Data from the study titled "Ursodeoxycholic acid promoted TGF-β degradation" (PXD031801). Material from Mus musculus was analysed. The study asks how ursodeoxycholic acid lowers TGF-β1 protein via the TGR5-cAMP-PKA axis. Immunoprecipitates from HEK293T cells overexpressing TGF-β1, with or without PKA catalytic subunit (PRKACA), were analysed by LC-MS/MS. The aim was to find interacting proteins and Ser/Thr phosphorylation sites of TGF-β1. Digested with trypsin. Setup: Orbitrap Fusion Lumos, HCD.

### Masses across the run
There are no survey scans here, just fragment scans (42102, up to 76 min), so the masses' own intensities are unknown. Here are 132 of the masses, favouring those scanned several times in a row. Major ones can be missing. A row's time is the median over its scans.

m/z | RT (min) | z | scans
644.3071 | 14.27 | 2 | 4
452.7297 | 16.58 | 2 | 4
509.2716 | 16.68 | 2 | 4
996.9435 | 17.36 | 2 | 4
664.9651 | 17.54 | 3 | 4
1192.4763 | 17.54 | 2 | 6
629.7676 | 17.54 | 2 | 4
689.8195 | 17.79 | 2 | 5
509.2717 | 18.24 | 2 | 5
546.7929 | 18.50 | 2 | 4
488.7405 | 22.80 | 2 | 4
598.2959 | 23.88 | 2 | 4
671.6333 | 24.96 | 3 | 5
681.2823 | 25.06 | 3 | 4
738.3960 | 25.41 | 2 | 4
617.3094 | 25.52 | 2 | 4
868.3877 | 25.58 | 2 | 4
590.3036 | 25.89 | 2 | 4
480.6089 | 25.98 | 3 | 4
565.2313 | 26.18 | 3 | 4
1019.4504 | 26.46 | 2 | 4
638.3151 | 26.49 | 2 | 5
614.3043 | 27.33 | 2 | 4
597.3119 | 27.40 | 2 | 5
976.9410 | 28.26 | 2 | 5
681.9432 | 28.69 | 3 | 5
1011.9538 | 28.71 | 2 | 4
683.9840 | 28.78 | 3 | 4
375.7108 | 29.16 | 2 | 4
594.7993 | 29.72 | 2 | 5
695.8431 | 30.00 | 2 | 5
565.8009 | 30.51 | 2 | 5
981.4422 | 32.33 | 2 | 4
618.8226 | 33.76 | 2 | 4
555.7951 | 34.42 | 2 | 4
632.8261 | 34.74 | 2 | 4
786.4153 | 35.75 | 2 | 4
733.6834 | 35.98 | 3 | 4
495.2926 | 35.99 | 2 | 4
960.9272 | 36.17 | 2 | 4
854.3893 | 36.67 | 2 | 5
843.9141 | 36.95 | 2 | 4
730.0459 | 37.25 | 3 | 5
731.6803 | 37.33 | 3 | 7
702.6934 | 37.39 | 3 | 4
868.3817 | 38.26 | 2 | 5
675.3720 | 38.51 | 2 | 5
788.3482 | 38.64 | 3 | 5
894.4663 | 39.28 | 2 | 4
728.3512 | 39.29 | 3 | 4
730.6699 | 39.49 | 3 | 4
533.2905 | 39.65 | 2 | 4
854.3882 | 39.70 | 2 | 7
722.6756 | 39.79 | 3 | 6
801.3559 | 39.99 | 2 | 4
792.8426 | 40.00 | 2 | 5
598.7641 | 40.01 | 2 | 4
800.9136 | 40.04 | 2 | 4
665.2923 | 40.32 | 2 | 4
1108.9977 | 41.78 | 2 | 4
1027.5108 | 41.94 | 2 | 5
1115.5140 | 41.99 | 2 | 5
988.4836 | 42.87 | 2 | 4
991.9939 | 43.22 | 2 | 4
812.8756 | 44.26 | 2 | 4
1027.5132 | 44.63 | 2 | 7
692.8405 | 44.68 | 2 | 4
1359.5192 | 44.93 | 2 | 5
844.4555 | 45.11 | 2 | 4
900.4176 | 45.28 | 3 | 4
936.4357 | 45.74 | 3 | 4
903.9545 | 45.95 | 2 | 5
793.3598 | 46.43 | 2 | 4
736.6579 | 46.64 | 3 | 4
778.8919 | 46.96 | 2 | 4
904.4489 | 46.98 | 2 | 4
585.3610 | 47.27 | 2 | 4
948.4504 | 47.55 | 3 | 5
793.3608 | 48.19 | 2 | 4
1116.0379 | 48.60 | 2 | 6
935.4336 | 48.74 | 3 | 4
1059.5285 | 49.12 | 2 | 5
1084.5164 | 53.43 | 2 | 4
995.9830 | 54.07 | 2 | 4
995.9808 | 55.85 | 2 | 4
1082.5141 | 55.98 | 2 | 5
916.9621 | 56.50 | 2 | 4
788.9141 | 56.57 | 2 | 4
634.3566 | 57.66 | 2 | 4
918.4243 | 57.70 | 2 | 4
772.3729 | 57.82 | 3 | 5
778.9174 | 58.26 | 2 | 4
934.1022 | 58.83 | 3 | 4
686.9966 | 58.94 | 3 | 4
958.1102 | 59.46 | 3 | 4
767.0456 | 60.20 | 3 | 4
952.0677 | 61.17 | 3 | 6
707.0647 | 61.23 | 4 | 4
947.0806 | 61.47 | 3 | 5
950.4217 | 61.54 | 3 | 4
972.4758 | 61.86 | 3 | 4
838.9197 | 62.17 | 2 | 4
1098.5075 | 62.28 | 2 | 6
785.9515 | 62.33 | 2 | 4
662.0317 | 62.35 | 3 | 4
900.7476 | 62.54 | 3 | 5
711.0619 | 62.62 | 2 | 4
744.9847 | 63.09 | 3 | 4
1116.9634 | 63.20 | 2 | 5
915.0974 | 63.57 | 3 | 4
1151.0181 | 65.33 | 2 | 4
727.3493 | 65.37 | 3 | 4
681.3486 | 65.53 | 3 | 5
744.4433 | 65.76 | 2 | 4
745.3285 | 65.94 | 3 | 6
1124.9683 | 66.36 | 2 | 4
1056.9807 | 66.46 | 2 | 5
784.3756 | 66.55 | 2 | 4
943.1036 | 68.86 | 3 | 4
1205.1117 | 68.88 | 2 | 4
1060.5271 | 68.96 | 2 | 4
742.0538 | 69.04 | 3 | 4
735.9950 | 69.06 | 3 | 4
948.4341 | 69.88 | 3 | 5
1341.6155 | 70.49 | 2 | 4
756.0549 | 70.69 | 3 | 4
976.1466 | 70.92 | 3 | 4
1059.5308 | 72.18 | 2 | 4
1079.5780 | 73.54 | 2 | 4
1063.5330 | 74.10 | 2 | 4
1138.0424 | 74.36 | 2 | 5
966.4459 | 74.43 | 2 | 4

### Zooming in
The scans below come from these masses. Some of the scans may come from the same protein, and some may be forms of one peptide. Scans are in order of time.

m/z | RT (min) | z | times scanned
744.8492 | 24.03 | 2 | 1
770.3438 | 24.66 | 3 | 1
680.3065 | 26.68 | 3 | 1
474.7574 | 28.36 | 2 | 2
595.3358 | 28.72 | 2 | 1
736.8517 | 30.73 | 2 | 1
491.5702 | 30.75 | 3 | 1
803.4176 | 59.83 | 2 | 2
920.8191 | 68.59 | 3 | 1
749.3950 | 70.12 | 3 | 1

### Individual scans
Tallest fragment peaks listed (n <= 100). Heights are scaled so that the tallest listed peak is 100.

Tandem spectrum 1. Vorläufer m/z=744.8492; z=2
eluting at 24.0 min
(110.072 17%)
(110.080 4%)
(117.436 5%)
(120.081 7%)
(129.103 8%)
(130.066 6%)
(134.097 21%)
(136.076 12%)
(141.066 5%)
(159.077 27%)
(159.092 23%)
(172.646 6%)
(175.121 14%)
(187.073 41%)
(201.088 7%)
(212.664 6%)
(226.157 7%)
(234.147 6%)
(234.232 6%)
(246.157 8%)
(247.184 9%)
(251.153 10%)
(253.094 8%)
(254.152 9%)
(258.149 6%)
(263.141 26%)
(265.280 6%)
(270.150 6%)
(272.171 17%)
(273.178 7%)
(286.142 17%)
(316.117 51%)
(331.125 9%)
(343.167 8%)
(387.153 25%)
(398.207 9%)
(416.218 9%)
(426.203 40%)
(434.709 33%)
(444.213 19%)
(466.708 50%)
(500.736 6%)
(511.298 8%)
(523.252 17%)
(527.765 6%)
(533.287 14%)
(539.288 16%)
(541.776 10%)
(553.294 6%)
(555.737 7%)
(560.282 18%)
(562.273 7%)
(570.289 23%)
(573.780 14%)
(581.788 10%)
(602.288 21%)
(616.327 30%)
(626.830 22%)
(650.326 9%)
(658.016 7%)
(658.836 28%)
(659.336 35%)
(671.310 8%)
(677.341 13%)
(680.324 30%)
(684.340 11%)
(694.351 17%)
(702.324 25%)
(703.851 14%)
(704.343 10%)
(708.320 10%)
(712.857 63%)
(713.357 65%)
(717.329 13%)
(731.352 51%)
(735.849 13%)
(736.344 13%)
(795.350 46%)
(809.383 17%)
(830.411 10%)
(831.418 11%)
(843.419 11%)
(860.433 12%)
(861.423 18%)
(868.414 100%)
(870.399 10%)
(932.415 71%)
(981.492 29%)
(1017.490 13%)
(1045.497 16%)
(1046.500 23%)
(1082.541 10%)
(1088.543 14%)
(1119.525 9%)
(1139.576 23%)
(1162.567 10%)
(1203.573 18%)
Plausible peptides: {"GDLGTIHDM[+15.9949]NRPF": "99%"}
Marked peaks:
  868.41 y7-CH4SO
  932.42 y7
  713.36 p-CH4SO++ 13C
  712.86 p-CH4SO++
  731.35 y6-CH4SO
  466.71 y7++
  795.35 y6
  426.20 b5-H2O
  659.34 y11++ 13C
  434.71 y7-CH4SO++
  680.32 y5
  616.33 y5-CH4SO
  981.49 y8-CH4SO
  658.84 y11++
  263.14 y2
  1139.58 y10-CH4SO
  570.29 y10-CH4SO++
  626.83 y11-CH4SO++
  602.29 y10++
  444.21 b5
  1203.57 y10
  523.25 y8++
  286.14 b3
  110.07 H immonium
  809.38 b8
  694.35 b7
  539.29 b6-H2O
  1045.50 y8
  573.78 y9++
  533.29 y4
  736.34 p-NH3++
  735.85 p-H2O++
  541.78 y9-CH4SO++
  1082.54 y9-CH4SO
  1162.57 b11-CH4SO
  650.33 y11-NH3++
  416.22 a5
  343.17 b4
  120.08 F immonium
  258.15 a3

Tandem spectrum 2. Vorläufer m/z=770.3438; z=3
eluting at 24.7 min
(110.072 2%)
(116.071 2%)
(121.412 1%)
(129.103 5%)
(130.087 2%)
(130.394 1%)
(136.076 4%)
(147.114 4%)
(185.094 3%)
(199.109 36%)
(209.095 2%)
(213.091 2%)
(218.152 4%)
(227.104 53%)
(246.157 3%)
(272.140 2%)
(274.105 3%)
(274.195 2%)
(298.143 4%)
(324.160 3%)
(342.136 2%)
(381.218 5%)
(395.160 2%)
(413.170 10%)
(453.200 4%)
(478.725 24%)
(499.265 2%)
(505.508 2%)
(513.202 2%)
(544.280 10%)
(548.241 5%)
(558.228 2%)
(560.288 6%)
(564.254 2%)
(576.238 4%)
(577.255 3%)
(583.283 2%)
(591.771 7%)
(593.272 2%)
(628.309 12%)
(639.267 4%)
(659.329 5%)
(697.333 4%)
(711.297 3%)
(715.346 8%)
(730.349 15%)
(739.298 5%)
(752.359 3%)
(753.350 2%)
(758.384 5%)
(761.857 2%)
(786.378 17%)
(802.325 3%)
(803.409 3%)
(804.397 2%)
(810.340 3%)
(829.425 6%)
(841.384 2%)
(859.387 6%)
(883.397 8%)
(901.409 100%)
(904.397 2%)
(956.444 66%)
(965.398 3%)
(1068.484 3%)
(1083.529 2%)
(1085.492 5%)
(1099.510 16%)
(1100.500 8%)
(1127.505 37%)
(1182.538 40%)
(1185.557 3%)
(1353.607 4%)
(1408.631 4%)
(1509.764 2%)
Plausible peptides: {"DRVAGESADPEPEPEADYYAK": "99%"}
Marked peaks:
  901.41 b9
  956.44 y8
  227.10 PE internal
  1182.54 y10
  1127.51 b11
  199.11 PE-CO internal
  478.73 y8++
  786.38 b8
  1099.51 a11
  730.35 y6
  628.31 b6
  413.17 ADPE internal
  544.28 y4
  715.35 b7
  883.40 b9-H2O
  591.77 y10++
  859.39 y7
  381.22 y3
  739.30 PEADYY internal
  1085.49 y9
  129.10 y1-H2O
  758.38 a8
  218.15 y2
  576.24 PEADY internal
  639.27 PEPEAD internal
  136.08 Y immonium
  1408.63 y12
  147.11 y1
  298.14 PEA internal
  1353.61 b13
  697.33 b7-H2O
  453.20 PEPE internal
  324.16 PEP internal
  274.11 GES internal
  513.20 ADYY internal
  841.38 y7-H2O
  499.27 b5
  130.09 y1-NH3
  564.25 b11++
  209.10 PE-H2O internal
  272.14 b2

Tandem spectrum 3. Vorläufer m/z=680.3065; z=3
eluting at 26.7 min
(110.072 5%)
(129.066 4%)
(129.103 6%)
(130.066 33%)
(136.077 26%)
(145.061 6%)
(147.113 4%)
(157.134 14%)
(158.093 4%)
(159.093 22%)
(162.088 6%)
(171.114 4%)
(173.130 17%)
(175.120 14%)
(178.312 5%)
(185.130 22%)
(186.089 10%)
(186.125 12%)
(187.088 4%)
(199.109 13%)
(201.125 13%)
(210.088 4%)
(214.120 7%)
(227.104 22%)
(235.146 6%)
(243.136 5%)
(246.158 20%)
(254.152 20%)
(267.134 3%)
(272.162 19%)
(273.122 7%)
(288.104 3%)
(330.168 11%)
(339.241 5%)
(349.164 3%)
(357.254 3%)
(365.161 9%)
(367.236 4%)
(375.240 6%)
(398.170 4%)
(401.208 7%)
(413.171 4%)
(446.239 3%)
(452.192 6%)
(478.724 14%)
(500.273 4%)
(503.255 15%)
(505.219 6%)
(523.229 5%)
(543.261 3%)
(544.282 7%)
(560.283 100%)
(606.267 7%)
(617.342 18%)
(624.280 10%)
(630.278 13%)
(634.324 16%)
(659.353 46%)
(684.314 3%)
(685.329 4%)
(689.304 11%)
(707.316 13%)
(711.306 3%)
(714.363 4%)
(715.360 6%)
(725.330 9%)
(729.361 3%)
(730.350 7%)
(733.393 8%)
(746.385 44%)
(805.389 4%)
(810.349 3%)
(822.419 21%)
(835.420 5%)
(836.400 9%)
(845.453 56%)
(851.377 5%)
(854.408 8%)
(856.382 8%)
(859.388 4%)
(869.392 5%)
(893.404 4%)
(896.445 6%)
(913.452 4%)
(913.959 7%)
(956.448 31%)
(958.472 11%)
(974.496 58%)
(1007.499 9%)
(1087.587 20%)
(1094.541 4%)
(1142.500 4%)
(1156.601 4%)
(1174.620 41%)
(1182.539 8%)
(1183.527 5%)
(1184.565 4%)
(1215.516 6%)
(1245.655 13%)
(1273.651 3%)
Plausible peptides: {"VAGESADPEPEPEADYYAK picked at isotope +1": "85%", "something else": "15%"}
Marked peaks:
  956.45 y8
  136.08 Y immonium
  478.72 y8++
  201.13 y2-NH3
  630.28 b7
  856.38 b9
  1182.54 y10
  730.35 y6
  544.28 y4
  129.10 y1-H2O
  171.11 b2
  147.11 y1
  859.39 y7

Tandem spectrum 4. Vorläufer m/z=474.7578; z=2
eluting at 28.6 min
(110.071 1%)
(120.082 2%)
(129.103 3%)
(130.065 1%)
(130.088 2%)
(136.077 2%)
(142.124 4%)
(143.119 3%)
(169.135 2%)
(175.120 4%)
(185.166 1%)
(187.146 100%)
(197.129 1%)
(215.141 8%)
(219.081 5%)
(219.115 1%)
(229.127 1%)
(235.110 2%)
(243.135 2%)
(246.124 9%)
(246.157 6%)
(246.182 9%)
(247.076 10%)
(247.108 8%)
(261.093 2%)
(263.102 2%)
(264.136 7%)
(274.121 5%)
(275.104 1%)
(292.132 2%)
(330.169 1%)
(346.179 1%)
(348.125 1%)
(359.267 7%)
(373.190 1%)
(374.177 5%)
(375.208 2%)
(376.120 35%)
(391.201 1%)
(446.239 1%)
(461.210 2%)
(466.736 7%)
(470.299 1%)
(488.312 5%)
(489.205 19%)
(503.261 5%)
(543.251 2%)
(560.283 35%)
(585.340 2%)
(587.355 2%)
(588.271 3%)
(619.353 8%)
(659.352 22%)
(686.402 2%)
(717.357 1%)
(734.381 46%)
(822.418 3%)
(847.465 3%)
Plausible peptides: {"TIDMELVK": "99%"}
Marked peaks:
  187.15 a2
  734.38 y6
  376.12 DME internal
  489.21 IDME internal
  247.08 DM internal
  246.18 y2
  215.14 b2
  619.35 y5
  359.27 y3
  219.08 DM-CO internal
  374.18 MEL internal
  488.31 y4
  129.10 y1-H2O
  847.47 y7
  130.09 y1-NH3
  261.09 ME internal
  243.14 EL internal
  461.21 b4
  330.17 b3
  717.36 y6-NH3
  470.30 y4-H2O
  197.13 b2-H2O

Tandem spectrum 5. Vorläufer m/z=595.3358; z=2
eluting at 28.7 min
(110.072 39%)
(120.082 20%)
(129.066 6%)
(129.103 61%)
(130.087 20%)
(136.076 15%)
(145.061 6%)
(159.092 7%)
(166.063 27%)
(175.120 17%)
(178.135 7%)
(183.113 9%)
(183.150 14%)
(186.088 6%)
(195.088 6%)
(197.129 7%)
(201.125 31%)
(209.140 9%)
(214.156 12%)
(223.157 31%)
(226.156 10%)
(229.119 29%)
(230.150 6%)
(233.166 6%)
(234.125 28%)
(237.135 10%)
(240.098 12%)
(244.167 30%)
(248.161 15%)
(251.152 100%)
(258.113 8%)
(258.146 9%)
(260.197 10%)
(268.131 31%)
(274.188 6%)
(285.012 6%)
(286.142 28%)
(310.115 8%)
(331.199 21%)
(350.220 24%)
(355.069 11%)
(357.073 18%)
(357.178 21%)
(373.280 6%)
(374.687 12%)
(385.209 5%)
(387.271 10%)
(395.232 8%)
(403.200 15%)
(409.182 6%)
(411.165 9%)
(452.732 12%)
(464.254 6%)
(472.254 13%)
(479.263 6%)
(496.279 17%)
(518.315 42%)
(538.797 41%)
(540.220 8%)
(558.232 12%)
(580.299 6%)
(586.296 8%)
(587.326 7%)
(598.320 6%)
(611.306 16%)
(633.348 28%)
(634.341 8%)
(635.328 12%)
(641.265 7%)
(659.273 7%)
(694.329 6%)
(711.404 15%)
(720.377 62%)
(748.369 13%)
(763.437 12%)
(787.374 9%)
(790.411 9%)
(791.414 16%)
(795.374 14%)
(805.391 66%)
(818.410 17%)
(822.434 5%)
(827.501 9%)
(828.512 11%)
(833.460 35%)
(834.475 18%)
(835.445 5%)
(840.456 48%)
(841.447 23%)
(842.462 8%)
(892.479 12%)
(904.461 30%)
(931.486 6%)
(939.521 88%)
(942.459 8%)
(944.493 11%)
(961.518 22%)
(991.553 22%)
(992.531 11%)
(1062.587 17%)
Plausible peptides: {"LHVEIN[-17.0265]GISPK": "70%", "something else": "30%"}
Marked peaks:
  251.15 b2
  939.52 y9
  129.10 y1-H2O
  840.46 y8
  538.80 y10++
  110.07 H immonium
  268.13 IN[-17.0265]G internal
  223.16 a2
  244.17 y2
  350.22 b3
  331.20 y3
  130.09 y1-NH3
  711.40 y7
  226.16 y2-H2O
  258.15 GIS internal
  598.32 y6
  479.26 b4
  822.43 y8-H2O

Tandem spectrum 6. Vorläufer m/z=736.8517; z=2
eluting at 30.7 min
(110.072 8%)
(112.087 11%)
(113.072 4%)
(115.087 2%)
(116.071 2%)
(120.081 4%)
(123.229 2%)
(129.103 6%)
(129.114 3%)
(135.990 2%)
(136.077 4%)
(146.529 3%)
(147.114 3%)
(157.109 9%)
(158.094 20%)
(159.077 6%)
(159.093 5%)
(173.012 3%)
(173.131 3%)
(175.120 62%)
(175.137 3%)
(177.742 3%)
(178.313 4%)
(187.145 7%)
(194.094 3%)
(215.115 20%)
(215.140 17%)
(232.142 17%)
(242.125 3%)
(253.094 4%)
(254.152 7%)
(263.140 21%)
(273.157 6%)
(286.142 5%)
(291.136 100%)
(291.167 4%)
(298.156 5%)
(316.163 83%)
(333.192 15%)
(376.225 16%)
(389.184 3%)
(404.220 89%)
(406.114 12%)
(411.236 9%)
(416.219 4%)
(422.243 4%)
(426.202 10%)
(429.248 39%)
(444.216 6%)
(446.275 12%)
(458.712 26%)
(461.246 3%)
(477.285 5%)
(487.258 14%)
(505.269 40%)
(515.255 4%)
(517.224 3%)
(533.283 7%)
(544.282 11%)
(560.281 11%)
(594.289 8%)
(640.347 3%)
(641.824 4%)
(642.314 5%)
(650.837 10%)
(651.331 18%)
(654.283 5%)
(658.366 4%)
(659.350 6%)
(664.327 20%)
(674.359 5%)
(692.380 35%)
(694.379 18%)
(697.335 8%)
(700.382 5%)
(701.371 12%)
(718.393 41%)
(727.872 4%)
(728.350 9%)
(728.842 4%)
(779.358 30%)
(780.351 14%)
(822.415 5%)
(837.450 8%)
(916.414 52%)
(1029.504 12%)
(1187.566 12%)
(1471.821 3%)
Against scan 1, the neutral mass is about 15.99 Da lighter. Recurring here: that scan's b3, b5, y2 and y4. Moved by the same mass, divided by the ion's charge: that scan's y5 to 664.33, y6 to 779.36, y7 to 916.41, y7++ to 458.71, y8 to 1029.50.
Plausible peptides: {"GDLGTIHDMNRPF": "99%"}
Marked peaks:
  916.41 y7
  779.36 y6
  458.71 y7++
  263.14 y2
  664.33 y5
  1187.57 y10
  1029.50 y8
  112.09 R-NH3 immonium
  650.84 y11++
  426.20 b5-H2O
  728.35 p-NH3++
  594.29 y10++
  110.07 H immonium
  533.28 y4
  444.22 b5
  286.14 b3
  642.31 y11-NH3++
  515.26 y8++
  641.82 y11-H2O++
  416.22 a5
  120.08 F immonium
  129.11 R immonium
  517.22 DMNR internal

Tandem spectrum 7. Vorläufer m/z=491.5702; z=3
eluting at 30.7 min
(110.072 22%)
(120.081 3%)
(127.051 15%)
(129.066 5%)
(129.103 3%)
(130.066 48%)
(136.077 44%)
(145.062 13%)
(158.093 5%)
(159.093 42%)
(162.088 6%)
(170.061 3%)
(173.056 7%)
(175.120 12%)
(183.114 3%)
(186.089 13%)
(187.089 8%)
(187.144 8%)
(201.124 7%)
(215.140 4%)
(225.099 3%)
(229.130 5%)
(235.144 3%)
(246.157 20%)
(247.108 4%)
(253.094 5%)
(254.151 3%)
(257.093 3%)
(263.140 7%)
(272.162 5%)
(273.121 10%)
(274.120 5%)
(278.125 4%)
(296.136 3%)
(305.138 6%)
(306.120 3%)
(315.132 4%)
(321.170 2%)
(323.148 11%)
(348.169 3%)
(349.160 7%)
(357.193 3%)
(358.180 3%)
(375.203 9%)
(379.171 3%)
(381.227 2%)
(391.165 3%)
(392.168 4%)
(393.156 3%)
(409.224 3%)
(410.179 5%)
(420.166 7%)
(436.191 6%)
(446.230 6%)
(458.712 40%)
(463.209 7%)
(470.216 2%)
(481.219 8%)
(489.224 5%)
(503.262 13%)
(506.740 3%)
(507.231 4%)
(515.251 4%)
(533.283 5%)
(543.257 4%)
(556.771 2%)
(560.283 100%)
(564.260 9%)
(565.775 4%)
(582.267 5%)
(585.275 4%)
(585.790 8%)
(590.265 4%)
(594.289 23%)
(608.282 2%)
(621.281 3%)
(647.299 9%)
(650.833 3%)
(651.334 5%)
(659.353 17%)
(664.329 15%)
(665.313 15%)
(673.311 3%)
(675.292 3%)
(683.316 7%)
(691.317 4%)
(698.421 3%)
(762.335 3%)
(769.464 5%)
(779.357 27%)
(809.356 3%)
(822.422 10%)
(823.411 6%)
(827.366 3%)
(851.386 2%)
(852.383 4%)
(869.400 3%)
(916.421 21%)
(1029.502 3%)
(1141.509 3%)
The same neutral mass as scan 6, in a different charge state and at about the same time. The peaks in common include scan 6's y5, y6, y7, y7++, y8, y8++, y10++ and y11++.
Plausible peptides: {"GDLGTIHDMNRPF": "99%"}
Marked peaks:
  458.71 y7++
  779.36 y6
  594.29 y10++
  110.07 H immonium
  916.42 y7
  664.33 y5
  145.06 a2
  647.30 y5-NH3
  263.14 y2
  173.06 b2
  533.28 y4
  272.16 LGT internal
  515.25 y8++
  565.78 y9++
  585.28 y10-H2O++
  120.08 F immonium
  1029.50 y8
  254.15 LGT-H2O internal
  506.74 y8-NH3++
  650.83 y11++
  409.22 GTIH internal
  762.34 y6-NH3
  556.77 y9-H2O++

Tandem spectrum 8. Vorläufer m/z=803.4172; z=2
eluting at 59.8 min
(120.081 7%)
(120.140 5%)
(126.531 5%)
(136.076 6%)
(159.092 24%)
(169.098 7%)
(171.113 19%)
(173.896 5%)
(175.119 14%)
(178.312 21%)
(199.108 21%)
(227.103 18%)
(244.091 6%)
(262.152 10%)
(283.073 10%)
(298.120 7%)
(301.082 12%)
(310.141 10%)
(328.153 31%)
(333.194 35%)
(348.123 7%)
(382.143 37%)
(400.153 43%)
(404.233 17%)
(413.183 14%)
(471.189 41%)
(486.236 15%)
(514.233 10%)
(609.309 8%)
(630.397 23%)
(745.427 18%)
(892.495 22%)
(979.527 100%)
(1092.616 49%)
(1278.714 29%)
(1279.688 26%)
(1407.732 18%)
Plausible peptides: {"TPEWLSFDVTGVVR": "99%"}
Marked peaks:
  979.53 y9
  1092.62 y10
  328.15 b3
  159.09 W immonium
  630.40 y6
  892.50 y8
  199.11 b2
  171.11 a2
  1407.73 y12
  227.10 PE internal
  745.43 y7
  486.24 a4
  413.18 PEW internal
  175.12 y1
  310.14 b3-H2O
  514.23 b4
  609.31 b5-H2O
  120.08 F immonium

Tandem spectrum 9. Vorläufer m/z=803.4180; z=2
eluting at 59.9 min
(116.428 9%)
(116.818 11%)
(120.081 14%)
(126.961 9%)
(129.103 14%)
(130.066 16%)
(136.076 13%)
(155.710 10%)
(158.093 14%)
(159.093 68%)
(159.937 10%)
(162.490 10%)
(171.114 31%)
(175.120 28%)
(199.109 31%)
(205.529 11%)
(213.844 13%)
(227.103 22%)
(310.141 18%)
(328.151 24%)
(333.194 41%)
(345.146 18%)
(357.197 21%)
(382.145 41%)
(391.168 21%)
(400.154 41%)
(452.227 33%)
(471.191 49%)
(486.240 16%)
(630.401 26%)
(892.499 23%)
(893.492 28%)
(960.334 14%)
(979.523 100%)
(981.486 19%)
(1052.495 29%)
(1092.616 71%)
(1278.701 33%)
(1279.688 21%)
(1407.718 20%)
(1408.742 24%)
Same precursor as scan 8 and at about the same time. Shared peaks include scan 8's b2, b3, y1, y6, y8, y9, y10 and y12.
Plausible peptides: {"TPEWLSFDVTGVVR": "99%"}
Marked peaks:
  979.52 y9
  1092.62 y10
  159.09 W immonium
  1278.70 y11
  199.11 b2
  171.11 a2
  175.12 y1
  630.40 y6
  328.15 b3
  892.50 y8
  227.10 PE internal
  1407.72 y12
  310.14 b3-H2O
  120.08 F immonium
  158.09 y1-NH3

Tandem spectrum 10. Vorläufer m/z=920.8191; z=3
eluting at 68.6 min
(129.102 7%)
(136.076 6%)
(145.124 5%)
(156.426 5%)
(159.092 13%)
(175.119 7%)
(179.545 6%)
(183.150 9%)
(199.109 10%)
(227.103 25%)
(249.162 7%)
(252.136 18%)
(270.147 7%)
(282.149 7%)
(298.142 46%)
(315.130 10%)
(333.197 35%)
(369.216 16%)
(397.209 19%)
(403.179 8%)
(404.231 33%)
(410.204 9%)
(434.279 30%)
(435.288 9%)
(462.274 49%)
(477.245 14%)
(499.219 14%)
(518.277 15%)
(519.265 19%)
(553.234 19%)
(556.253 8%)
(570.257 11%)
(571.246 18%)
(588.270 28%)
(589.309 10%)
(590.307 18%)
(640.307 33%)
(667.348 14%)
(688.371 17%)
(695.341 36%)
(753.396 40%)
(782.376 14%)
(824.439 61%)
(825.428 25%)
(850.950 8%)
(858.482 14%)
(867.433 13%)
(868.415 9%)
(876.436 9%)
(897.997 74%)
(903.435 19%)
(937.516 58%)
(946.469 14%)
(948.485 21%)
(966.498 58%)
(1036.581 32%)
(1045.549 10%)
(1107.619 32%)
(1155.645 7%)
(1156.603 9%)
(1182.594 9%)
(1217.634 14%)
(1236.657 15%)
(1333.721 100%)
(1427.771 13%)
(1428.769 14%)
Plausible peptides: {"LASPPSQGEVPPGPLPEAVLALYNSTR": "90%"}
Marked peaks:
  1333.72 y12
  898.00 y17++
  824.44 y7
  937.52 y8
  966.50 b10
  462.27 PPGPL internal
  298.14 PEA internal
  753.40 y6
  640.31 y5
  1107.62 y10
  1036.58 y9
  227.10 PE internal
  948.49 b10-H2O
  397.21 PEAV internal
  252.14 PPG internal
  369.22 b4
  1236.66 y11
  1217.63 b13
  477.25 y4
  667.35 y12++
  1428.77 y13-H2O
  499.22 PSQGE internal
  1427.77 b15
  867.43 b9
  199.11 PE-CO internal
  1045.55 b11-H2O
  315.13 QGE internal
  410.20 PPSQ internal
  175.12 y1
  282.15 SPP internal
  136.08 Y immonium

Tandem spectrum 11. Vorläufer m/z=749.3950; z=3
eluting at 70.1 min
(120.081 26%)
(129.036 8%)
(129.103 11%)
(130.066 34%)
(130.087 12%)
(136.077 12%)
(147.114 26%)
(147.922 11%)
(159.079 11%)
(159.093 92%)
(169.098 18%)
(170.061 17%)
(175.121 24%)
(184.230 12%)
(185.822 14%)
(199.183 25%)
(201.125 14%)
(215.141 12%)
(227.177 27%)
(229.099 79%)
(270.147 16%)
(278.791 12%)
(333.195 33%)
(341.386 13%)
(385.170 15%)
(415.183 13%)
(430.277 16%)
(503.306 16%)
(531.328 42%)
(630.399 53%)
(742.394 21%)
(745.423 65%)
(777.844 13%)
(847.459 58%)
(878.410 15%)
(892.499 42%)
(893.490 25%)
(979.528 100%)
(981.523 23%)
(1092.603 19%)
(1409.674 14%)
Compared with scan 9, this peptide measures about 640.34 Da heavier. The peaks in common include scan 9's y1, y6, y8, y9 and y10.
Plausible peptides: {"LLTPTDTPEWLSFDVTGVVR": "99%"}
Marked peaks:
  979.53 y9
  159.09 W immonium
  745.42 y7
  630.40 y6
  892.50 y8
  531.33 y5
  227.18 b2
  120.08 F immonium
  199.18 a2
  175.12 y1
  742.39 b7
  1092.60 y10
  430.28 y4
  201.13 LS internal
  415.18 TPTD internal
  215.14 LT internal
  159.08 TG internal

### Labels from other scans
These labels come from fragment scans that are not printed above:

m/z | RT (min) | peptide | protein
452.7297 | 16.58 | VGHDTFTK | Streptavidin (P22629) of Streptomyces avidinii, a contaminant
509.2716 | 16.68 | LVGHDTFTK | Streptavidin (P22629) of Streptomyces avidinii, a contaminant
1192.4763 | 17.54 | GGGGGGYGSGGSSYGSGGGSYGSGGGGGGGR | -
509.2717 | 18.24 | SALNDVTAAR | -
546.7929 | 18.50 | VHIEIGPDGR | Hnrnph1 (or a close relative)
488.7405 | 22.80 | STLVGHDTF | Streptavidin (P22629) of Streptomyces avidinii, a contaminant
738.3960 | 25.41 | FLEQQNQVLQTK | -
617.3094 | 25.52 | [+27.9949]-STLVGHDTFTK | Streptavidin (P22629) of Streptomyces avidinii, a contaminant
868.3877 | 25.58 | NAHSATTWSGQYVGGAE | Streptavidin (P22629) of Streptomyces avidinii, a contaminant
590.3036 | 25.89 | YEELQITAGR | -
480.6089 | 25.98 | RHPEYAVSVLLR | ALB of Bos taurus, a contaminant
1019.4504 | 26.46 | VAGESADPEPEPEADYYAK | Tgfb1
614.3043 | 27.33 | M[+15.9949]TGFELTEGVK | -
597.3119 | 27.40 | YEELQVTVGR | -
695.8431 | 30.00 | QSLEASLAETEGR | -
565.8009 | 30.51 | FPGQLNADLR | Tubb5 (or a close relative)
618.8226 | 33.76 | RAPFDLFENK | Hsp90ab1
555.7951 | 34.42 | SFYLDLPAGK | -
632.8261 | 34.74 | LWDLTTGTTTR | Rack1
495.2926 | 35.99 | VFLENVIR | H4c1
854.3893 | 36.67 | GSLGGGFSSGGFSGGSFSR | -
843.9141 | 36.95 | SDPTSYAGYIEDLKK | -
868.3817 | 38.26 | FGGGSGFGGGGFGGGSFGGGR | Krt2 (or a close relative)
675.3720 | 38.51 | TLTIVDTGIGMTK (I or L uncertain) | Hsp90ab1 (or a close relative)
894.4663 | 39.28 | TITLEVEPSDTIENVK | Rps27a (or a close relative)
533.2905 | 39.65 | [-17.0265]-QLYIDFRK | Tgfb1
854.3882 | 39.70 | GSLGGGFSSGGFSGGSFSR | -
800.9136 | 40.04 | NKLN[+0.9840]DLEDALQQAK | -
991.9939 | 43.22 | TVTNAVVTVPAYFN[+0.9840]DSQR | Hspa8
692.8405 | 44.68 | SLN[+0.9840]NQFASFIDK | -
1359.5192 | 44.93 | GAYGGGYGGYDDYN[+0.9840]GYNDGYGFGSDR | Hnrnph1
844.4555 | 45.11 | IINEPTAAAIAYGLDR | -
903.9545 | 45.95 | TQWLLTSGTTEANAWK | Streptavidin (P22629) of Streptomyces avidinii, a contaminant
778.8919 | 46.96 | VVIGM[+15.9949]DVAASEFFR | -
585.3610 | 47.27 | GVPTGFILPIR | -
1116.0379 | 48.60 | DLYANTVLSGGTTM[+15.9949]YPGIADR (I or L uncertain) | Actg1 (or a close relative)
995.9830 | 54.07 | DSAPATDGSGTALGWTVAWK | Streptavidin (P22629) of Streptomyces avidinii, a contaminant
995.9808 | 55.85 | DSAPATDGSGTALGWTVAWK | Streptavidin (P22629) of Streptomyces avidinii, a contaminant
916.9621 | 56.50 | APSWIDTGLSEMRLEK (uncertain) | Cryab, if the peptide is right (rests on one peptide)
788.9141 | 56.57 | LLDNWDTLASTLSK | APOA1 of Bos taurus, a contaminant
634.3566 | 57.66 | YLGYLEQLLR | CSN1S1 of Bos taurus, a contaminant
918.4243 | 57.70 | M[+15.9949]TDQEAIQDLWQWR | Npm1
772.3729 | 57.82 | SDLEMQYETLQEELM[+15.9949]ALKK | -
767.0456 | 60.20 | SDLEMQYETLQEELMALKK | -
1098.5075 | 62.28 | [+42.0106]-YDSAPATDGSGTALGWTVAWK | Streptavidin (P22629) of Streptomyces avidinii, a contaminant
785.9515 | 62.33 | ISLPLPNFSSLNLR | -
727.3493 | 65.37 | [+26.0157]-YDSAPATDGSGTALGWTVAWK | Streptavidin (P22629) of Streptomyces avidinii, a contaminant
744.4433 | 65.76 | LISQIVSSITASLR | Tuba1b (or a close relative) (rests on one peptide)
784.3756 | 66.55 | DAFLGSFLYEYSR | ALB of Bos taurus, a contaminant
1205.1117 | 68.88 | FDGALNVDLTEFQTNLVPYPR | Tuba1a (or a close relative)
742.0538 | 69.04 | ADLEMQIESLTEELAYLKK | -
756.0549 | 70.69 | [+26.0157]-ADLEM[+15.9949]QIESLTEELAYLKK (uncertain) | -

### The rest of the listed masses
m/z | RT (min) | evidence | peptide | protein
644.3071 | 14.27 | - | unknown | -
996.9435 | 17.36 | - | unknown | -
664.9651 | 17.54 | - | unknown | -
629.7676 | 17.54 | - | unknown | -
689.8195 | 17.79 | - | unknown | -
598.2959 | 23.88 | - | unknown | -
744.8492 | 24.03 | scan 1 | GDLGTIHDM[+15.9949]NRPF | Tgfb1
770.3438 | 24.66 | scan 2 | DRVAGESADPEPEPEADYYAK | Tgfb1
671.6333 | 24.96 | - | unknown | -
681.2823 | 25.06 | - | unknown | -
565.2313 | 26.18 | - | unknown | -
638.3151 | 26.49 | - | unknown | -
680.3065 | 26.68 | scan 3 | VAGESADPEPEPEADYYAK picked at isotope +1 | Tgfb1
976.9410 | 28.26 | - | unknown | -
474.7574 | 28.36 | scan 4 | TIDMELVK | Tgfb1
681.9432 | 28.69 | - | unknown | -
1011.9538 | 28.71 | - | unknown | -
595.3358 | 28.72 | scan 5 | LHVEIN[-17.0265]GISPK (uncertain) | Tgfb1, if the peptide is right
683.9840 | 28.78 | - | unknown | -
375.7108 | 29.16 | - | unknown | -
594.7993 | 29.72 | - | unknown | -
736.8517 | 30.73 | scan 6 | GDLGTIHDMNRPF | Tgfb1
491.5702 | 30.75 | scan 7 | GDLGTIHDMNRPF | Tgfb1
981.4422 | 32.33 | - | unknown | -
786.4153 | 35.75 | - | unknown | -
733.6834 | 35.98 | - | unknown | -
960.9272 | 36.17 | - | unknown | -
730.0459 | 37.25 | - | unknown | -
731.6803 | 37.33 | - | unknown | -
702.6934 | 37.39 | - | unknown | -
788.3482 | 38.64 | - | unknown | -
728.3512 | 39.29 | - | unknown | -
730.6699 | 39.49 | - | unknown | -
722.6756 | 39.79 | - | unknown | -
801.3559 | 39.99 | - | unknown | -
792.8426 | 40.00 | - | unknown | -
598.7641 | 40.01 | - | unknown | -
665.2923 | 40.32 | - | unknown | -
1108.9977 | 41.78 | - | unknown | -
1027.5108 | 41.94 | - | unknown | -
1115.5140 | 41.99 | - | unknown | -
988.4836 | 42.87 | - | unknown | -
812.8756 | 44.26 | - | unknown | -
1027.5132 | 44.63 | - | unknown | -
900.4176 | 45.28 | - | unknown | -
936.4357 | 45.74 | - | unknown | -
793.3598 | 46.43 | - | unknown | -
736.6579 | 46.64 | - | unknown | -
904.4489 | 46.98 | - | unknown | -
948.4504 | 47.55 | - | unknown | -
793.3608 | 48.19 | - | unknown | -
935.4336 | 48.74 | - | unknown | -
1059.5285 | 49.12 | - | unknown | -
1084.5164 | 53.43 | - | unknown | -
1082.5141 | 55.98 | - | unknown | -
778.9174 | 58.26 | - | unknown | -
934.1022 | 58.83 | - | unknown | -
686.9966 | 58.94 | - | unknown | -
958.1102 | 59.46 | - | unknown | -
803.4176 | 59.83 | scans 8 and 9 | TPEWLSFDVTGVVR | Tgfb1
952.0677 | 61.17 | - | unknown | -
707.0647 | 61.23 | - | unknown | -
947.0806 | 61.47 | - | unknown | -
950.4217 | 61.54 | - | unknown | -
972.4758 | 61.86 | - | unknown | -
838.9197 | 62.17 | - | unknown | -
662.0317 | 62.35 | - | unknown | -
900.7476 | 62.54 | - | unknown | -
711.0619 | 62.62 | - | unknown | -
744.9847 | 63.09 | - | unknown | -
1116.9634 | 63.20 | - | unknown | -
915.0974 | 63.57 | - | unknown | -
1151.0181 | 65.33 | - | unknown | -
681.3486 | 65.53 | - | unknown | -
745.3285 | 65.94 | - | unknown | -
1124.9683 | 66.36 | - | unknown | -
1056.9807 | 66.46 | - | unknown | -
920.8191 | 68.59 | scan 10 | LASPPSQGEVPPGPLPEAVLALYNSTR | Tgfb1
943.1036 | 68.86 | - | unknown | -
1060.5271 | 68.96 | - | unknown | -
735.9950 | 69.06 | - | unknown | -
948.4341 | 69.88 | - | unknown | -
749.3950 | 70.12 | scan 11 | LLTPTDTPEWLSFDVTGVVR | Tgfb1
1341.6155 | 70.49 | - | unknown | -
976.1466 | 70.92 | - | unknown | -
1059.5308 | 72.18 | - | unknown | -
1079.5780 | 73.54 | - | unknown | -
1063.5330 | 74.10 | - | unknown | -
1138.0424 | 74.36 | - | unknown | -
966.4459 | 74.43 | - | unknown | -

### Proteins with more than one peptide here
- Scans 1, 2, 3, 4, 6, 7, 8, 9, 10 and 11: 7 peptides of Transforming growth factor beta-1 proprotein (Tgfb1, P04202). These scans cover residues 35-42, 59-106, 186-205 and 245-257 of its 390 residues. Scan 5 may belong here too.